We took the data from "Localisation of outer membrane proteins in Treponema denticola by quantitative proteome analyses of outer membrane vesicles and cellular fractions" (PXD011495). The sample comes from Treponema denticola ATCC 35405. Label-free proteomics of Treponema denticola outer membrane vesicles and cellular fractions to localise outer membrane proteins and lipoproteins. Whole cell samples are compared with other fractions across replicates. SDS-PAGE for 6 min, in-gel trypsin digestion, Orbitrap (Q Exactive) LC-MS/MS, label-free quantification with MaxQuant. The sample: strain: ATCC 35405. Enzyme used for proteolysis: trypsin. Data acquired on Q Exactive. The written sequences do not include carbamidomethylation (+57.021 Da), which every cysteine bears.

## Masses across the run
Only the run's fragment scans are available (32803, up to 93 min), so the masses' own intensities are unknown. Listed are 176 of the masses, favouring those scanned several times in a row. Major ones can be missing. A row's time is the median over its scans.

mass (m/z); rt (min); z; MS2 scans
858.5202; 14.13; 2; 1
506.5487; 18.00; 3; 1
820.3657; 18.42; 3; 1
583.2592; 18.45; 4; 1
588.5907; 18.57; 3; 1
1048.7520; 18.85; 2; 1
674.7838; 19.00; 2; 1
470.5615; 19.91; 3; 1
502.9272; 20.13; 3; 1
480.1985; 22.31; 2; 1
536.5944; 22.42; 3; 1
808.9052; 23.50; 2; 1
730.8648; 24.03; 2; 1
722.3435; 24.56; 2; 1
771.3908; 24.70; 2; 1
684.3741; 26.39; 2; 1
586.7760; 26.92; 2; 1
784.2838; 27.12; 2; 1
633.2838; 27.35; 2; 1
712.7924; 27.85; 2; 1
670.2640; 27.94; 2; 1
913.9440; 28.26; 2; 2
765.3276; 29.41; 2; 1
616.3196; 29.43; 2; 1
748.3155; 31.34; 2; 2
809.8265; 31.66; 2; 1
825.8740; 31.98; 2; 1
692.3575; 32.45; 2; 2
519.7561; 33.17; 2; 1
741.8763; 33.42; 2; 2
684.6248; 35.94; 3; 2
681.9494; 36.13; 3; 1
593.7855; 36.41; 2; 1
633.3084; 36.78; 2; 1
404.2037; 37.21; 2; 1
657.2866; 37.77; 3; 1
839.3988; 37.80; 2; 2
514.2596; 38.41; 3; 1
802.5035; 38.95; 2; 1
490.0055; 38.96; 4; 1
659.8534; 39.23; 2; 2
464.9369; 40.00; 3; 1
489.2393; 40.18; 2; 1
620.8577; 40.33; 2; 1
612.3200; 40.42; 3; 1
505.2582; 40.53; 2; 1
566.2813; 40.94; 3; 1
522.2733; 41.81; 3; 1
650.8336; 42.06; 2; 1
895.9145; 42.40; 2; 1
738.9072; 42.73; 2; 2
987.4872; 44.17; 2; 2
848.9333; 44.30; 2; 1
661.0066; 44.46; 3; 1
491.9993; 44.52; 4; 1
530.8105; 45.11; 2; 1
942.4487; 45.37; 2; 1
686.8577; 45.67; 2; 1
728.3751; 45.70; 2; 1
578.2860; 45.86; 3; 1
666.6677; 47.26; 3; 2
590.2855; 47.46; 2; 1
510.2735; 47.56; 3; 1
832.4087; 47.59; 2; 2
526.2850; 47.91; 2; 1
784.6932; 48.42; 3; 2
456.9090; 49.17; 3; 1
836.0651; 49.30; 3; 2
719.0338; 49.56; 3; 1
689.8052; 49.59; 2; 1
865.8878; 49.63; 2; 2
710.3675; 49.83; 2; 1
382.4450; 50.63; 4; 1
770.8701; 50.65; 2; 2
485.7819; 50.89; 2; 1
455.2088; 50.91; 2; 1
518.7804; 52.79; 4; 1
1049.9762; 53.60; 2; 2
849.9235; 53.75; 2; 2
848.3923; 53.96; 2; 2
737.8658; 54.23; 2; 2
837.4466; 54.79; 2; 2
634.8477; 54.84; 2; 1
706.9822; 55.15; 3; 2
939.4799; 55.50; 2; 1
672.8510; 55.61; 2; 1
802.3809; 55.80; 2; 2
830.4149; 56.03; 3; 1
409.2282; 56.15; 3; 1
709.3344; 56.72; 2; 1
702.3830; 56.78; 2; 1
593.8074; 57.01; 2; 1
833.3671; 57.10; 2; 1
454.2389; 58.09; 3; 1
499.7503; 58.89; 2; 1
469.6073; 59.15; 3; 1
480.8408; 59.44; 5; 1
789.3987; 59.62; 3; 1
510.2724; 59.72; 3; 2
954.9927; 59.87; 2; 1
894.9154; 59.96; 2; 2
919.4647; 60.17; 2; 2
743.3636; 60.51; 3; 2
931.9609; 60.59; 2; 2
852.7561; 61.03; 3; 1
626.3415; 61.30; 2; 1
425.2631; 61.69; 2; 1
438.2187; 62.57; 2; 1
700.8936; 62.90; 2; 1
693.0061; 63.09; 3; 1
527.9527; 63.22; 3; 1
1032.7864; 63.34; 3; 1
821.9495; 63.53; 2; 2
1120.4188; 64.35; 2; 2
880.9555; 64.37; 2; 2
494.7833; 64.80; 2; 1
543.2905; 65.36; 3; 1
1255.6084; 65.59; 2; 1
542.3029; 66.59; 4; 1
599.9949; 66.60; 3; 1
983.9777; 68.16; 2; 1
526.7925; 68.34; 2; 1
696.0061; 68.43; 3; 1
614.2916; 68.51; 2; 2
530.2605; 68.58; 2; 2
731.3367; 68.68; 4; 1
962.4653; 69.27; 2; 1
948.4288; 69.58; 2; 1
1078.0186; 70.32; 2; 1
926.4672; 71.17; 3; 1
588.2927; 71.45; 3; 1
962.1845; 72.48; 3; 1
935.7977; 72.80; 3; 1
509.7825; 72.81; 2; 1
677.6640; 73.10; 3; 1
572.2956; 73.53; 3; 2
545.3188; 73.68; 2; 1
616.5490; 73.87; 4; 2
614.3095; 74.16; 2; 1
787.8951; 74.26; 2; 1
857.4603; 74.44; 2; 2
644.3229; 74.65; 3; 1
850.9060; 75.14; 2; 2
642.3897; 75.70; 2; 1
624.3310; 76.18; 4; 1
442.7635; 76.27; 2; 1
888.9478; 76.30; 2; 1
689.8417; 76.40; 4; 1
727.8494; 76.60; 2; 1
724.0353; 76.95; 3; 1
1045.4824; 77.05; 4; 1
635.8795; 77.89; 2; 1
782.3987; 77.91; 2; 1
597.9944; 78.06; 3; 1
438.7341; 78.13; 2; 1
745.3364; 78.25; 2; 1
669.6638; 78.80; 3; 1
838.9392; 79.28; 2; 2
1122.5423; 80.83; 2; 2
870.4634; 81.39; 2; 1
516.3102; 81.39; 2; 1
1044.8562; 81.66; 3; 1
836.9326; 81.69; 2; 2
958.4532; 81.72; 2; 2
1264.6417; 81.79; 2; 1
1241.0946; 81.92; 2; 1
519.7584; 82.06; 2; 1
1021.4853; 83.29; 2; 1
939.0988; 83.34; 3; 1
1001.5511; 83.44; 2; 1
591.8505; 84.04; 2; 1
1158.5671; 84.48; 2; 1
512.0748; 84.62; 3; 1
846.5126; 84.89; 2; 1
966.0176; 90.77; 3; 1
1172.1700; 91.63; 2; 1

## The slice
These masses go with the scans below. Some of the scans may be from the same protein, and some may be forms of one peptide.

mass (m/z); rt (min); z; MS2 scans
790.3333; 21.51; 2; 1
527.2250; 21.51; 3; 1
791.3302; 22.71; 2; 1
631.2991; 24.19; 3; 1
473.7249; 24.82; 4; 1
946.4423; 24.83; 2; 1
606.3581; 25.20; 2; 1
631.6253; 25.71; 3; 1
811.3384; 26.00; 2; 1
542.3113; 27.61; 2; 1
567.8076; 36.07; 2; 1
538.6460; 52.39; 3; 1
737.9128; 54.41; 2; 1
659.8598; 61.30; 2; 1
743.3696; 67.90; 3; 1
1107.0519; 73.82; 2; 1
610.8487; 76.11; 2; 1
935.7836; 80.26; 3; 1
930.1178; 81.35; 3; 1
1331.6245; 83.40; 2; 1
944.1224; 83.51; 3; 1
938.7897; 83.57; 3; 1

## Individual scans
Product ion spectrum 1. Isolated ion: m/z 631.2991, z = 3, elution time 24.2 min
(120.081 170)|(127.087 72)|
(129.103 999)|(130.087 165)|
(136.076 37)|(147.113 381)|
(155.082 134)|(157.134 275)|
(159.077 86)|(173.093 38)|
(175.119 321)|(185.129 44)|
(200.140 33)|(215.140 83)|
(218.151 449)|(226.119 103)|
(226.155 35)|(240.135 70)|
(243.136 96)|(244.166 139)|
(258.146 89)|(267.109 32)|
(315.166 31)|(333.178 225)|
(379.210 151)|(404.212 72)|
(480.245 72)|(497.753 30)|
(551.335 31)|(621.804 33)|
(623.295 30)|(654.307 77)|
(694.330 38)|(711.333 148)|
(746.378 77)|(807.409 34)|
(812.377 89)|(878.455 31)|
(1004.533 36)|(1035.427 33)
Best hit: ALKEHGNGASDTGSSFDAK
Reliability: 99%
Annotation: y1 147.113 | y2 218.151 | y3 333.178 | y4 480.245 | y6 654.307 | y7 711.333 | y8 812.377 | b2 185.129 | b8 807.409 | b8++ 404.212 | b9 878.455 | y1-H2O 129.103 | y1-NH3 130.087 | y2-H2O 200.140 | y3-H2O 315.166 | a2 157.134 | internal-AS 159.077 | internal-KE-H2O 240.135 | internal-KE 258.146 | internal-EH 267.109 | immonium F 120.081

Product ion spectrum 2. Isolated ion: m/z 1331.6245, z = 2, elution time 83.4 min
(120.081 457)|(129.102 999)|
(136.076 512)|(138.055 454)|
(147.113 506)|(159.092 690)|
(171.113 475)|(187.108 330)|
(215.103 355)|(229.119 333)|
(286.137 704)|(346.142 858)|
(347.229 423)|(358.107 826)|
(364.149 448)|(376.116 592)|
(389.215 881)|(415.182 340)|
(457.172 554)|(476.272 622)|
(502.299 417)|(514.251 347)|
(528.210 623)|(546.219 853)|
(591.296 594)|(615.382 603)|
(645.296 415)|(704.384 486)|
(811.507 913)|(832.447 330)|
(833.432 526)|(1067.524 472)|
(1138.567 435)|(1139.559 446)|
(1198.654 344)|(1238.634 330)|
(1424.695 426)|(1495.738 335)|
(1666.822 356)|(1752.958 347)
Best hit: EMDVAVWYTAAADVASFEIDESLK with an M+2 precursor
Reliability: 99%
Annotation: y1 147.113 | y3 347.229 | y4 476.272 | y5 591.296 | y6 704.384 | y7 833.432 | y9 1067.524 | y10 1138.567 | y16 1666.822 | b3 376.116 | b5 546.219 | b6 645.296 | y1-H2O 129.102 | b3-H2O 358.107 | b4-H2O 457.172 | b5-H2O 528.210 | internal-VA 171.113 | internal-DV-CO 187.108 | internal-DV 215.103 | internal-ID 229.119 | internal-MDV 346.142 | internal-SFE 364.149 | immonium F 120.081 | immonium Y 136.076 | immonium W 159.092

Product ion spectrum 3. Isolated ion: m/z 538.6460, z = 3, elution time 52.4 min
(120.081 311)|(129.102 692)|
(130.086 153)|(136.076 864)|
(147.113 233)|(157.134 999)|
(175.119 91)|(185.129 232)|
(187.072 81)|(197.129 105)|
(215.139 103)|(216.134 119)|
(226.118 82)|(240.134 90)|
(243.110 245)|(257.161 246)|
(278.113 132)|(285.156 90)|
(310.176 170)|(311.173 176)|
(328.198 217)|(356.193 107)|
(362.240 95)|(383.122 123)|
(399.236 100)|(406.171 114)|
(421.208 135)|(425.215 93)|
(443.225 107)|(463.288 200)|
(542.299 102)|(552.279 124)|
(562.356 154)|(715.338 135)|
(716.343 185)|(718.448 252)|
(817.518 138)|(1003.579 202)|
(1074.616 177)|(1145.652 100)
Best hit: ALGGGLAAGEVGVVTSKK
Reliability: 99%
Annotation: y1 147.113 | y3 362.240 | y4 463.288 | y5 562.356 | y7 718.448 | y8 817.518 | y10 1003.579 | y11 1074.616 | y12 1145.652 | b2 185.129 | b5 356.193 | y1-H2O 129.102 | y1-NH3 130.086 | a2 157.134 | a5 328.198 | internal-LGGG 285.156

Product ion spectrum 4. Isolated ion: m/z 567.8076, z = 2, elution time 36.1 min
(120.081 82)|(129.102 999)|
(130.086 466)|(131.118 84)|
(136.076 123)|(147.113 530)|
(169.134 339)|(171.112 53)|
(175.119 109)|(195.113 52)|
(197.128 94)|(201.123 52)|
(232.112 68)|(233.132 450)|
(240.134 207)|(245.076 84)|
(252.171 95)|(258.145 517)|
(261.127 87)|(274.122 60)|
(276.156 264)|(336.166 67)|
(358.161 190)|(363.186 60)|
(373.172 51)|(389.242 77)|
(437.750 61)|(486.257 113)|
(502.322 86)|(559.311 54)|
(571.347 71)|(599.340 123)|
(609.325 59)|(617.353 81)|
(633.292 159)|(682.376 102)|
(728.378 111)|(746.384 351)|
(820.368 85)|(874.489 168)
Best hit: M[Oxidation]LKEDLIEK
Reliability: 99%
Annotation: y1 147.113 | y2 276.156 | y3 389.242 | y4 502.322 | y5 617.353 | y7 874.489 | y7++ 437.750 | b2 261.127 | b5 633.292 | b6 746.384 | y1-H2O 129.102 | y1-NH3 130.086 | y2-H2O 258.145 | y5-H2O 599.340 | b2-CH4SO 197.128 | b6-CH4SO 682.376 | a2 233.132 | internal-ED 245.076 | internal-EDL 358.161 | internal-KED 373.172 | internal-LKED 486.257

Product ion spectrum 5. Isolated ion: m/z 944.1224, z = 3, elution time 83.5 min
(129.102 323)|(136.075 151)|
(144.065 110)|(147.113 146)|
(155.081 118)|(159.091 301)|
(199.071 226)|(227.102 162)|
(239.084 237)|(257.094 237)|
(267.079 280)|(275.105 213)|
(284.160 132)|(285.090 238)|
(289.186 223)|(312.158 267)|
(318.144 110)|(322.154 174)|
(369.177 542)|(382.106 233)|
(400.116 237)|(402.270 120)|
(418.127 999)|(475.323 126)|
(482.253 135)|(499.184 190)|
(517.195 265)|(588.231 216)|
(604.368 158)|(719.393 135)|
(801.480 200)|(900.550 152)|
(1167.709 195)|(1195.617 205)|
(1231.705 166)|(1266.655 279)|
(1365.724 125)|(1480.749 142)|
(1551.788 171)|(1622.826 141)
Best hit: [Delta:H(2)C(2)]-EM[Oxidation]DVAVWYTAAADVASFEIDESLKK
Reliability: 90%
Annotation: y1 147.113 | y4 475.323 | y5 604.368 | y6 719.393 | y10 1195.617 | y11 1266.655 | y12 1365.724 | y13 1480.749 | y14 1551.788 | y15 1622.826 | b3 418.127 | b4 517.195 | b5 588.231 | y1-H2O 129.102 | b2-H2O 285.090 | b3-H2O 400.116 | b4-H2O 499.184 | a2 275.105 | immonium Y 136.075 | immonium W 159.091

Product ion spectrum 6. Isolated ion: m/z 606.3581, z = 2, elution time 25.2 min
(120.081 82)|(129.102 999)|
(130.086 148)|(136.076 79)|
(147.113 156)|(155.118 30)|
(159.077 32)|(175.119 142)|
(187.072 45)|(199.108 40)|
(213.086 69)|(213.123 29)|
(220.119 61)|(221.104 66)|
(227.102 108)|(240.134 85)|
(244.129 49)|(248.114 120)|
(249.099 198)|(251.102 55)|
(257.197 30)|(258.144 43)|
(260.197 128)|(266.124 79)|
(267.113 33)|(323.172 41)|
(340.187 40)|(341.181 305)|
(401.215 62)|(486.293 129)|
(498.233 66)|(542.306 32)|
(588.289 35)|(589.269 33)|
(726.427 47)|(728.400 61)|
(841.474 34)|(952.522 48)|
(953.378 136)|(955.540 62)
Best hit: KKNLGNAPEIK
Reliability: 99%
Annotation: y1 147.113 | y2 260.197 | y4 486.293 | y7 728.400 | y8 841.474 | y10++ 542.306 | b2 257.197 | b7 726.427 | b9 952.522 | y1-H2O 129.102 | y1-NH3 130.086 | internal-PEI 340.187

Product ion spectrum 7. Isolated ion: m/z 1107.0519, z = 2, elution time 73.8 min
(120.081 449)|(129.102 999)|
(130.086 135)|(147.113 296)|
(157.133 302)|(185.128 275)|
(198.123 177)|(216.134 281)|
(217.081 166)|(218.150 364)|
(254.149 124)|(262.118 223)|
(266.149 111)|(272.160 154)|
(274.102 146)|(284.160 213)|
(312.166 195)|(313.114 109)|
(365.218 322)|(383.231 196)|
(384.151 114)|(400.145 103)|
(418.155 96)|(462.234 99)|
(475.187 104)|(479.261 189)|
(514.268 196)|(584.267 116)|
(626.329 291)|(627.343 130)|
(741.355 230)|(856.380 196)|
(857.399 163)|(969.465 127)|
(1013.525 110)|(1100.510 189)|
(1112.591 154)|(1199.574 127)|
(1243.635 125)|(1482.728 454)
Best hit: ALSEGGSKPSVVMIDDFNFAK with an M+1 precursor
Reliability: 99%
Annotation: y1 147.113 | y2 218.150 | y3 365.218 | y4 479.261 | y5 626.329 | y6 741.355 | y7 856.380 | y8 969.465 | y9 1100.510 | y10 1199.574 | y13 1482.728 | b2 185.128 | b3 272.160 | b11 1013.525 | b12 1112.591 | b13 1243.635 | y1-H2O 129.102 | y1-NH3 130.086 | y4-NH3 462.234 | b3-H2O 254.149 | b7-H2O 584.267 | a2 157.133 | internal-SK-H2O 198.123 | internal-SK 216.134 | internal-SE 217.081 | internal-FN 262.118 | internal-PSV-H2O 266.149 | internal-SEG 274.102 | internal-PSV 284.160 | internal-PSVV 383.231 | internal-MIDD 475.187 | internal-PSVVM 514.268 | immonium F 120.081

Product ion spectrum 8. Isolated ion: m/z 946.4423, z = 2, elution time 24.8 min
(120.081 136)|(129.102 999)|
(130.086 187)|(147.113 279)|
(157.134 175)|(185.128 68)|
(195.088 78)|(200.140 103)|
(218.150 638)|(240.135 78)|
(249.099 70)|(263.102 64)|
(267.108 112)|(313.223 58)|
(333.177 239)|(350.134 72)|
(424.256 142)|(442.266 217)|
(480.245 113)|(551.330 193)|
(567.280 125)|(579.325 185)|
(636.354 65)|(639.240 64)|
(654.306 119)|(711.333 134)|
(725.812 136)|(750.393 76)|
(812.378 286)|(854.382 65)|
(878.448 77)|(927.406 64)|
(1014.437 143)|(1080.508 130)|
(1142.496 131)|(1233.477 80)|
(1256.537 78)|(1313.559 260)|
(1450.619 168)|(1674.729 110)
The same neutral mass as scan 1, at another charge. The peaks in common include scan 1's b9, y1, y2, y3, y4, y6, y7 and y8.
Best hit: ALKEHGNGASDTGSSFDAK
Reliability: 99%
Annotation: y1 147.113 | y2 218.150 | y3 333.177 | y4 480.245 | y5 567.280 | y6 654.306 | y7 711.333 | y8 812.378 | y9 927.406 | y10 1014.437 | y12 1142.496 | y13 1256.537 | y14 1313.559 | y15 1450.619 | y15++ 725.812 | y17++ 854.382 | b2 185.128 | b3 313.223 | b4 442.266 | b5 579.325 | b7 750.393 | b9 878.448 | b11 1080.508 | b17 1674.729 | y1-H2O 129.102 | y1-NH3 130.086 | y2-H2O 200.140 | b4-H2O 424.256 | a2 157.134 | a5 551.330 | internal-HG 195.088 | internal-EH-H2O 249.099 | internal-FD 263.102 | internal-EH 267.108 | internal-SFD 350.134 | immonium F 120.081

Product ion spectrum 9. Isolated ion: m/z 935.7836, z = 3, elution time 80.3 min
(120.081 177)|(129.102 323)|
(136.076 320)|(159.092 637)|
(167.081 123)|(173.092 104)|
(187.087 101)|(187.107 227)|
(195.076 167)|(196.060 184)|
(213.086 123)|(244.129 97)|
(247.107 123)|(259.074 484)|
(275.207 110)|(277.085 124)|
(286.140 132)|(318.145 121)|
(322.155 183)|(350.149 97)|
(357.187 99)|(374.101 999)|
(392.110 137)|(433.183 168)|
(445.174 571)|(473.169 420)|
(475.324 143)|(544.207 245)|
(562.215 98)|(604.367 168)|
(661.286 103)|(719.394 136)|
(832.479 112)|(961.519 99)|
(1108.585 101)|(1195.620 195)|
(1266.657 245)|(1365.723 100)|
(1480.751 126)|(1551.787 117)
Best hit: EM[Oxidation]DVAVWYTAAADVASFEIDESLKK with an M+1 precursor
Reliability: 99%
Annotation: y2 275.207 | y4 475.324 | y5 604.367 | y6 719.394 | y7 832.479 | y8 961.519 | y9 1108.585 | y10 1195.620 | y11 1266.657 | y12 1365.723 | y13 1480.751 | y14 1551.787 | b2 277.085 | b3 392.110 | b5 562.215 | b6 661.286 | y1-H2O 129.102 | b2-CH4SO 213.086 | b2-H2O 259.074 | b3-H2O 374.101 | b4-H2O 473.169 | b5-H2O 544.207 | internal-TA 173.092 | internal-TAA 244.129 | internal-DVA 286.140 | internal-WY-CO 322.155 | internal-WY 350.149 | immonium F 120.081 | immonium Y 136.076 | immonium W 159.092

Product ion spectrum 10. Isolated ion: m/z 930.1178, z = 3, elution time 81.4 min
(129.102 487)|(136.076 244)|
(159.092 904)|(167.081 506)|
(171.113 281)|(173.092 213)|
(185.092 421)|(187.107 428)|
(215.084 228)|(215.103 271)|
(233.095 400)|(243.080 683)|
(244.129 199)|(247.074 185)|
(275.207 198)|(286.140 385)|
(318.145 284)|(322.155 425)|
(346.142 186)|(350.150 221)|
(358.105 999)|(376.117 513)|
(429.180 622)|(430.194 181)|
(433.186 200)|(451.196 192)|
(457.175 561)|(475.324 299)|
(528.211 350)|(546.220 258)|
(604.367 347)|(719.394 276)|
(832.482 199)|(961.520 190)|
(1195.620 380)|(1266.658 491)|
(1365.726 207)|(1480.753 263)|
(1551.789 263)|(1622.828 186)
Against scan 5, the neutral mass is about 42.01 Da lighter. Shared peaks include that scan's y5, y6, y10, y11, y12, y13, y14 and y15. Shifted by that mass: that scan's b3 to 376.117, b5 to 546.220.
Best hit: EMDVAVWYTAAADVASFEIDESLKK
Reliability: 99%
Annotation: y2 275.207 | y4 475.324 | y5 604.367 | y6 719.394 | y7 832.482 | y8 961.520 | y10 1195.620 | y11 1266.658 | y12 1365.726 | y13 1480.753 | y14 1551.789 | y15 1622.828 | b3 376.117 | b5 546.220 | y1-H2O 129.102 | b2-H2O 243.080 | b3-H2O 358.105 | b4-H2O 457.175 | b5-H2O 528.211 | a2 233.095 | internal-VA 171.113 | internal-TA 173.092 | internal-DV-CO 187.107 | internal-DV 215.103 | internal-TAA 244.129 | internal-MD 247.074 | internal-DVA 286.140 | internal-WY-CO 322.155 | internal-MDV 346.142 | internal-WY 350.150 | internal-WYT-H2O 433.186 | internal-WYT 451.196 | immonium Y 136.076 | immonium W 159.092

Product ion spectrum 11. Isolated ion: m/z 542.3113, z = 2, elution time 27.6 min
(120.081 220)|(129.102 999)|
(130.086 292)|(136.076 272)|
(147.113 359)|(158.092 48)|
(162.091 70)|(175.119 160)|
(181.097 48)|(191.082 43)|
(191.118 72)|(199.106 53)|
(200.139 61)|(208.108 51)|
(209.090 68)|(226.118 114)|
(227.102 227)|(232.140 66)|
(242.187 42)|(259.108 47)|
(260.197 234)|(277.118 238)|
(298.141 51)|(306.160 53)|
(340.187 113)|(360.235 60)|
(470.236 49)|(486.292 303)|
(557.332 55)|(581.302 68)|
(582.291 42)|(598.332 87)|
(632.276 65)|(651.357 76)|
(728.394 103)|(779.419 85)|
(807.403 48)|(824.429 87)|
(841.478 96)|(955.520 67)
Relative to scan 6, the neutral mass is about 128.09 Da lighter. The peaks in common include that scan's y1, y2, y4, y7 and y8. Moved by the same mass: that scan's b7 to 598.332 (b6 here), b9 to 824.429 (b8 here).
Best hit: KNLGNAPEIK
Reliability: 99%
Annotation: y1 147.113 | y2 260.197 | y4 486.292 | y5 557.332 | y7 728.394 | y8 841.478 | y9 955.520 | b6 598.332 | b8 824.429 | y1-H2O 129.102 | y1-NH3 130.086 | y2-H2O 242.187 | b2-NH3 226.118 | b6-NH3 581.302 | b8-NH3 807.403 | internal-APE 298.141 | internal-PEI 340.187

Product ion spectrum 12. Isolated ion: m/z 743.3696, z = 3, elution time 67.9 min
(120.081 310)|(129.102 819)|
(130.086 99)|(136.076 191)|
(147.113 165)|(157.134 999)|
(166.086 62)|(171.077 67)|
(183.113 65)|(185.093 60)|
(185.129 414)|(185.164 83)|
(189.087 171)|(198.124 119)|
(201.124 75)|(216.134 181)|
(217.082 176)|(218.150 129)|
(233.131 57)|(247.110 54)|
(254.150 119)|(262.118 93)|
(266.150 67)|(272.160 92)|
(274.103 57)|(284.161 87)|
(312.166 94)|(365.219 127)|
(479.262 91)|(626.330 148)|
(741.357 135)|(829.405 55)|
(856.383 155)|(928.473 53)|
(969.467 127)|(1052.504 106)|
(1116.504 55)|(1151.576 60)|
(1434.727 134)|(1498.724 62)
Best hit: ALSEGGSKPSVVM[Oxidation]IDDFNFAK
Reliability: 99%
Annotation: y1 147.113 | y2 218.150 | y3 365.219 | y3++ 183.113 | y4 479.262 | y5 626.330 | y6 741.357 | y7 856.383 | y8 969.467 | y9 1116.504 | y13 1498.724 | b2 185.129 | b3 272.160 | y1-H2O 129.102 | y1-NH3 130.086 | y2-NH3 201.124 | y9-CH4SO 1052.504 | y10-CH4SO 1151.576 | y13-CH4SO 1434.727 | b3-H2O 254.150 | a2 157.134 | internal-PS 185.093 | internal-SE-CO 189.087 | internal-SK-H2O 198.124 | internal-SK 216.134 | internal-SE 217.082 | internal-VM[Oxidation] 247.110 | internal-FN 262.118 | internal-PSV-H2O 266.150 | internal-SEG 274.103 | internal-PSV 284.161 | immonium F 120.081

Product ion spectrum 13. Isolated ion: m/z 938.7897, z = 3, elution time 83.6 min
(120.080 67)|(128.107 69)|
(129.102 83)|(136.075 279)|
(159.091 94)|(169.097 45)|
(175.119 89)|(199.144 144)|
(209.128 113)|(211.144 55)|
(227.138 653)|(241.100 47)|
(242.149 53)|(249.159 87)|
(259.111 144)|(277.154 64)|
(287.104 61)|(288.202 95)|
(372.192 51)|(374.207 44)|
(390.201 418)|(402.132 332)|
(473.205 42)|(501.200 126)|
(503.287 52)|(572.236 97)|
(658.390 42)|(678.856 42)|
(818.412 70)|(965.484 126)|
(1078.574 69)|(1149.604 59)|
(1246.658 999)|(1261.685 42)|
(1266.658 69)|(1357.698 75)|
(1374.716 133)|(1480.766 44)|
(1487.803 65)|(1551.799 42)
Best hit: [Delta:H(2)C(2)]-EMDVAVWYTAAADVASFEIDESLKK
Reliability: 40%
Annotation: y11 1266.658 | y13 1480.766 | y14 1551.799 | b2 287.104 | b3 402.132 | b4 501.200 | b5 572.236 | y1-H2O 129.102 | a2 259.111 | a4 473.205 | internal-FEI-H2O 372.192 | internal-FEI 390.201 | immonium F 120.080 | immonium Y 136.075 | immonium W 159.091

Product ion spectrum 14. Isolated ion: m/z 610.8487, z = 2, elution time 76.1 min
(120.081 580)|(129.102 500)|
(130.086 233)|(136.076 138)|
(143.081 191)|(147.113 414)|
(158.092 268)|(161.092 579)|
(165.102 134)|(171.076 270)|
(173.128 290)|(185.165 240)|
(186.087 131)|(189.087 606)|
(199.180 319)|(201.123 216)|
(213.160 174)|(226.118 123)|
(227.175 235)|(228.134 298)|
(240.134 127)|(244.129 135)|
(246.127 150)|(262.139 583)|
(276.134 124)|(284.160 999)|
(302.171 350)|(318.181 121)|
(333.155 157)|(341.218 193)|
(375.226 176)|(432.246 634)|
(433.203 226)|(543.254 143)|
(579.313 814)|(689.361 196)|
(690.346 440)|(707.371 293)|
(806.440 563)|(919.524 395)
Best hit: TSILVQFGLDK
Reliability: 99%
Annotation: y1 147.113 | y2 262.139 | y3 375.226 | y4 432.246 | y5 579.313 | y6 707.371 | y7 806.440 | y8 919.524 | b2 189.087 | b3 302.171 | y1-H2O 129.102 | y1-NH3 130.086 | y2-H2O 244.129 | y6-H2O 689.361 | y6-NH3 690.346 | b2-H2O 171.076 | b3-H2O 284.160 | a2 161.092 | internal-SI-CO 173.128 | internal-LV-CO 185.165 | internal-IL-CO 199.180 | internal-SI 201.123 | internal-LV 213.160 | internal-IL 227.175 | internal-VQ 228.134 | internal-QF 276.134 | internal-FGL 318.181 | internal-QFG 333.155 | internal-LVQ 341.218 | immonium F 120.081

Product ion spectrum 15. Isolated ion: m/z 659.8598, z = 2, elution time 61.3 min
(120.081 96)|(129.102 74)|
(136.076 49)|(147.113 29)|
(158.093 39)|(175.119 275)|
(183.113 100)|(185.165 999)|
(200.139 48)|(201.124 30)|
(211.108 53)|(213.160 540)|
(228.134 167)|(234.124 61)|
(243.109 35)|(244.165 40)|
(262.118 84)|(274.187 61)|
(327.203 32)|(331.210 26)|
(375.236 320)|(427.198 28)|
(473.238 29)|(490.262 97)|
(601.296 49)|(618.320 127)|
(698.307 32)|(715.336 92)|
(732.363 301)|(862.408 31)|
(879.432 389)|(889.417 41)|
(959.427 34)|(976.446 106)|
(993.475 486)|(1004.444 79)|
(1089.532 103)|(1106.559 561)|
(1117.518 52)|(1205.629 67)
Best hit: IVLNFNQDTVR
Reliability: 99%
Annotation: y1 175.119 | y2 274.187 | y3 375.236 | y4 490.262 | y5 618.320 | y6 732.363 | y7 879.432 | y8 993.475 | y9 1106.559 | y10 1205.629 | b2 213.160 | y1-NH3 158.093 | y4-NH3 473.238 | y5-NH3 601.296 | y6-NH3 715.336 | y7-NH3 862.408 | y8-NH3 976.446 | y9-NH3 1089.532 | a2 185.165 | internal-TV-H2O 183.113 | internal-LN-CO 200.139 | internal-TV 201.124 | internal-LN 228.134 | internal-NF-CO 234.124 | internal-NQ 243.109 | internal-NF 262.118 | internal-VLN 327.203 | immonium F 120.081

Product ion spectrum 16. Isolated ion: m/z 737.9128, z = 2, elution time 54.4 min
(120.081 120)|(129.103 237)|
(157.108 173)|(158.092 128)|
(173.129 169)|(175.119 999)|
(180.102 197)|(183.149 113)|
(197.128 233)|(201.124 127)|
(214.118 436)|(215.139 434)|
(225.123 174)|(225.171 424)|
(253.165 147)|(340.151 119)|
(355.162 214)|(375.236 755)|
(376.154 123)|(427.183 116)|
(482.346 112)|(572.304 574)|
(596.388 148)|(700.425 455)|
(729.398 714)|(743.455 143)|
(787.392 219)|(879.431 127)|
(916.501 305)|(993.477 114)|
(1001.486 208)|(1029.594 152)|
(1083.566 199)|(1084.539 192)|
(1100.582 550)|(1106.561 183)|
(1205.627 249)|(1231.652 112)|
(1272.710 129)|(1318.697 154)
Against scan 15, the neutral mass is about 156.11 Da heavier. The peaks in common include scan 15's y1, y3, y7, y8, y9 and y10.
Best hit: RIVLNFNQDTVR
Reliability: 99%
Annotation: y1 175.119 | y3 375.236 | y7 879.431 | y8 993.477 | y9 1106.561 | y10 1205.627 | y11 1318.697 | b4 482.346 | b5 596.388 | b6 743.455 | b9 1100.582 | y1-H2O 157.108 | y1-NH3 158.092 | b2-NH3 253.165 | b9-NH3 1083.566 | p-NH3++ 729.398 | internal-TV-CO 173.129 | internal-TV 201.124 | immonium F 120.081
Further peaks fit a co-eluting peptide: GGVIM[Oxidation]DVTNPEQAK [z=2] - b3 214.118 | y5 572.304 | y7 787.392 | y9 1001.486

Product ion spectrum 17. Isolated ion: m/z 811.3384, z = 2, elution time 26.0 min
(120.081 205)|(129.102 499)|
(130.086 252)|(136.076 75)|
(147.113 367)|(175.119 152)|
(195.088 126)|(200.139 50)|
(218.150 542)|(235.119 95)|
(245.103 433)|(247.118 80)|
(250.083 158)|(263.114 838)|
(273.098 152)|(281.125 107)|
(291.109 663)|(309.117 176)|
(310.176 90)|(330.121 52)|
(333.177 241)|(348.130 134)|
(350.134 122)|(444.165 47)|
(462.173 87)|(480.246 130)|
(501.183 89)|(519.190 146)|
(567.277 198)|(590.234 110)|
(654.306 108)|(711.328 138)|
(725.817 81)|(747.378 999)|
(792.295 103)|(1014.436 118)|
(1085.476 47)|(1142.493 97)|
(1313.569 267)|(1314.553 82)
Relative to scan 8, this peptide measures about 270.21 Da lighter. The peaks in common include that scan's y4, y5, y6, y7, y10, y12, y14 and y15++. Moved by the same mass: that scan's b5 to 309.117 (b2 here).
Best hit: [Acetyl]-EHGNGASDTGSSFDAK
Reliability: 90%
Annotation: y1 147.113 | y2 218.150 | y3 333.177 | y4 480.246 | y5 567.277 | y6 654.306 | y7 711.328 | y10 1014.436 | y11 1085.476 | y12 1142.493 | y14 1313.569 | y15++ 725.817 | b2 309.117 | y1-H2O 129.102 | y1-NH3 130.086 | y2-H2O 200.139 | b2-H2O 291.109 | b3-H2O 348.130 | b4-H2O 462.173 | b5-H2O 519.190 | b6-H2O 590.234 | b8-H2O 792.295 | a2 281.125 | internal-HG 195.088 | internal-SFD 350.134 | immonium F 120.081

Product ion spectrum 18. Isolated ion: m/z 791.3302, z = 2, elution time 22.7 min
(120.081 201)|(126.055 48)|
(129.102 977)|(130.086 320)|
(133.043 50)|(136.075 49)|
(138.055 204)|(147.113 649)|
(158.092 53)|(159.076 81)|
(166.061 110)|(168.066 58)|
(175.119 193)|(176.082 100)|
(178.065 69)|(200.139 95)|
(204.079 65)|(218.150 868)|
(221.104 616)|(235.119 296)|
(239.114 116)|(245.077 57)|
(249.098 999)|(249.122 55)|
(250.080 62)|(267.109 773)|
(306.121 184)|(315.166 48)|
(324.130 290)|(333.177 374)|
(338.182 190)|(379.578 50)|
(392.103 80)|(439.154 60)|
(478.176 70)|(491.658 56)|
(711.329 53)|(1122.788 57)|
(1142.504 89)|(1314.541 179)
Best hit: EHGN[Deamidated]GASDTGSSFDAK with an M+1 precursor
Reliability: 90%
Annotation: y1 147.113 | y2 218.150 | y3 333.177 | y7 711.329 | y12 1142.504 | y14 1314.541 | b2 267.109 | b3 324.130 | b4 439.154 | y1-H2O 129.102 | y1-NH3 130.086 | y2-H2O 200.139 | y3-H2O 315.166 | b2-H2O 249.098 | b3-H2O 306.121 | a2 239.114 | internal-AS 159.076 | immonium F 120.081

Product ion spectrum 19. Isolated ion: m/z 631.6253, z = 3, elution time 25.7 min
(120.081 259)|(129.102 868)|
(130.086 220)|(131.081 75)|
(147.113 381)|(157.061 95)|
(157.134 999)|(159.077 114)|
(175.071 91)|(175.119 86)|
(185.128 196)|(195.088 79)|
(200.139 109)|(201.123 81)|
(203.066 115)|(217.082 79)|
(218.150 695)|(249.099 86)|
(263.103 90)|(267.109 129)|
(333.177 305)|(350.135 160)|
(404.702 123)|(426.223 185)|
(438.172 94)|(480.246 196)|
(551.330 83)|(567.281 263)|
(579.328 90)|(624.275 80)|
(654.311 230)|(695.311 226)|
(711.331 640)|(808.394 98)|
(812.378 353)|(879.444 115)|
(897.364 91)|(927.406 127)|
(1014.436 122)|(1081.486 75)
Against scan 1, this peptide measures about 0.98 Da heavier. Recurring here: scan 1's b2, y1, y2, y3, y4, y6, y7 and y8. Moved by the same mass, divided by the ion's charge: that scan's b8 to 808.394, b8++ to 404.702.
Best hit: ALKEHGN[Deamidated]GASDTGSSFDAK
Reliability: 90%
Annotation: y1 147.113 | y2 218.150 | y3 333.177 | y4 480.246 | y5 567.281 | y6 654.311 | y7 711.331 | y8 812.378 | y9 927.406 | y10 1014.436 | b2 185.128 | b5 579.328 | b8 808.394 | b8++ 404.702 | b11 1081.486 | y1-H2O 129.102 | y1-NH3 130.086 | y2-H2O 200.139 | y2-NH3 201.123 | a2 157.134 | a5 551.330 | internal-AS-CO 131.081 | internal-SS-H2O 157.061 | internal-AS 159.077 | internal-SS 175.071 | internal-HG 195.088 | internal-SD 203.066 | internal-DT 217.082 | internal-EH-H2O 249.099 | internal-FD 263.103 | internal-EH 267.109 | internal-SFD 350.135 | immonium F 120.081

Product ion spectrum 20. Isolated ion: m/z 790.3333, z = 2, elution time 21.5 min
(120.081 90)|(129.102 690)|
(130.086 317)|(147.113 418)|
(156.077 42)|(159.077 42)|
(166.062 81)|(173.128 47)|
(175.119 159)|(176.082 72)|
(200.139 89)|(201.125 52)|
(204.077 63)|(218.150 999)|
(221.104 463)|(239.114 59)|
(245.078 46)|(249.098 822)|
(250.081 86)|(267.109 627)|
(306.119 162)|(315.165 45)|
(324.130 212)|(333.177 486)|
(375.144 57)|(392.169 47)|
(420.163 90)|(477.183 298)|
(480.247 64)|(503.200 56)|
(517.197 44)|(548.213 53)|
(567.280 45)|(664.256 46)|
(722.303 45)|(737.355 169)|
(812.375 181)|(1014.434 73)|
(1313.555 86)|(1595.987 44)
Against scan 17, the neutral mass is about 42.01 Da lighter. Shared peaks include scan 17's y1, y2, y3, y4, y5, y10 and y14. Shifted by that mass: that scan's b2 to 267.109.
Best hit: EHGNGASDTGSSFDAK
Reliability: 99%
Annotation: y1 147.113 | y2 218.150 | y3 333.177 | y4 480.247 | y5 567.280 | y8 812.375 | y10 1014.434 | y14 1313.555 | b2 267.109 | b3 324.130 | y1-H2O 129.102 | y1-NH3 130.086 | y2-H2O 200.139 | y2-NH3 201.125 | y3-H2O 315.165 | b2-H2O 249.098 | b3-H2O 306.119 | b4-H2O 420.163 | b5-H2O 477.183 | a2 239.114 | internal-AS 159.077 | immonium F 120.081

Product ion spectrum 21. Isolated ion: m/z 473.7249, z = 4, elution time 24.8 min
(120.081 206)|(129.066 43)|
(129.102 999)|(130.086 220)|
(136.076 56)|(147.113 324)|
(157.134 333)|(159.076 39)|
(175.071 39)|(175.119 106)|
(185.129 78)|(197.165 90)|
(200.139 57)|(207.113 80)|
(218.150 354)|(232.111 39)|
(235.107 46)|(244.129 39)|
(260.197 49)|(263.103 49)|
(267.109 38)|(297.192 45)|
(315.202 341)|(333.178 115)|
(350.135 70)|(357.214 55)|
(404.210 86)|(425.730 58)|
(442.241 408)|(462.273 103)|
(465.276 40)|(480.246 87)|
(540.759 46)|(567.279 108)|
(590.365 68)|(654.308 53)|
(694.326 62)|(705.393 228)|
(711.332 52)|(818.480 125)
The same neutral mass as scan 8, at another charge and at about the same time. The peaks in common include scan 8's b2, y1, y2, y3, y4, y5, y6 and y7.
Best hit: ALKEHGNGASDTGSSFDAK
Reliability: 99%
Annotation: y1 147.113 | y2 218.150 | y3 333.178 | y4 480.246 | y5 567.279 | y6 654.308 | y7 711.332 | b2 185.129 | b8++ 404.210 | b11++ 540.759 | y1-H2O 129.102 | y1-NH3 130.086 | y2-H2O 200.139 | y4-NH3++ 232.111 | a2 157.134 | internal-SFD 350.135 | immonium F 120.081

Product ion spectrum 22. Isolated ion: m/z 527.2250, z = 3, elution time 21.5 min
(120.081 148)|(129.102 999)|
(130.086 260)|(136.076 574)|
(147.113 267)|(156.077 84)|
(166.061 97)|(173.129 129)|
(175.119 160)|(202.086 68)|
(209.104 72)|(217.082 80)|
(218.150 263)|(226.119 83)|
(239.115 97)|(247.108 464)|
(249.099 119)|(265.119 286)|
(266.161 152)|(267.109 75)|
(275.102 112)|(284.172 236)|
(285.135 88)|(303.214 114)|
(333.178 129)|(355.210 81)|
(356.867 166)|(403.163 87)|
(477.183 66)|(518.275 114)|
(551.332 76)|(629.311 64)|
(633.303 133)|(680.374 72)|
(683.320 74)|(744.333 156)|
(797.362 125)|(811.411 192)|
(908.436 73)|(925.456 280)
The same neutral mass as scan 20, in a different charge state and at about the same time. Recurring here: scan 20's b2, y1, y2 and y3.
Best hit: EHGNGASDTGSSFDAK
Reliability: 90%
Annotation: y1 147.113 | y2 218.150 | y3 333.178 | b2 267.109 | y1-H2O 129.102 | y1-NH3 130.086 | b2-H2O 249.099 | b5-H2O 477.183 | b6-NH3++ 275.102 | a2 239.115 | immonium F 120.081

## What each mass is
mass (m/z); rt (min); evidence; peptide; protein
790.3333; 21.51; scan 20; EHGNGASDTGSSFDAK; KaiC-like domain-containing protein (Q73NV2)
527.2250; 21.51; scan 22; EHGNGASDTGSSFDAK; KaiC-like domain-containing protein (Q73NV2)
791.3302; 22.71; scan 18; EHGN[Deamidated]GASDTGSSFDAK with an M+1 precursor; KaiC-like domain-containing protein (Q73NV2)
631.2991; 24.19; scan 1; ALKEHGNGASDTGSSFDAK; KaiC-like domain-containing protein (Q73NV2)
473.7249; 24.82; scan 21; ALKEHGNGASDTGSSFDAK; KaiC-like domain-containing protein (Q73NV2)
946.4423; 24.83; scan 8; ALKEHGNGASDTGSSFDAK; KaiC-like domain-containing protein (Q73NV2)
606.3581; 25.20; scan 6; KKNLGNAPEIK; KaiC-like domain-containing protein (Q73NV2)
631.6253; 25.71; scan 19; ALKEHGN[Deamidated]GASDTGSSFDAK; KaiC-like domain-containing protein (Q73NV2)
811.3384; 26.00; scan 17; [Acetyl]-EHGNGASDTGSSFDAK; KaiC-like domain-containing protein (Q73NV2)
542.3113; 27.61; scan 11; KNLGNAPEIK; KaiC-like domain-containing protein (Q73NV2)
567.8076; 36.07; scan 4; M[Oxidation]LKEDLIEK; KaiC-like domain-containing protein (Q73NV2)
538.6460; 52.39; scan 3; ALGGGLAAGEVGVVTSKK; KaiC-like domain-containing protein (Q73NV2)
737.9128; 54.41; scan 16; RIVLNFNQDTVR; KaiC-like domain-containing protein (Q73NV2)
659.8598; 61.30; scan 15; IVLNFNQDTVR; KaiC-like domain-containing protein (Q73NV2)
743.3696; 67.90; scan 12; ALSEGGSKPSVVM[Oxidation]IDDFNFAK; KaiC-like domain-containing protein (Q73NV2)
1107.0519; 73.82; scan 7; ALSEGGSKPSVVMIDDFNFAK with an M+1 precursor; KaiC-like domain-containing protein (Q73NV2)
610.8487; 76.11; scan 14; TSILVQFGLDK; KaiC-like domain-containing protein (Q73NV2)
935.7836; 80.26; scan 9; EM[Oxidation]DVAVWYTAAADVASFEIDESLKK with an M+1 precursor; KaiC-like domain-containing protein (Q73NV2)
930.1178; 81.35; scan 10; EMDVAVWYTAAADVASFEIDESLKK; KaiC-like domain-containing protein (Q73NV2)
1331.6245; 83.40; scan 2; EMDVAVWYTAAADVASFEIDESLK with an M+2 precursor; KaiC-like domain-containing protein (Q73NV2)
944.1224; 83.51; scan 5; [Delta:H(2)C(2)]-EM[Oxidation]DVAVWYTAAADVASFEIDESLKK; KaiC-like domain-containing protein (Q73NV2)
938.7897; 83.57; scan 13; [Delta:H(2)C(2)]-EMDVAVWYTAAADVASFEIDESLKK (only a guess); KaiC-like domain-containing protein (Q73NV2), if the peptide is right

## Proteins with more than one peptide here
- Scans 1, 2, 3, 4, 5, 6, 7, 8, 9, 10, 11, 12, 14, 15, 16, 17, 18, 19, 20, 21 and 22: 12 peptides of KaiC-like domain-containing protein (TDE_1050, Q73NV2). These scans cover residues 1-9, 18-35, 40-50, 83-93, 100-111, 121-141, 156-180 and 202-220 of its 227 residues. Scan 13 may belong here too.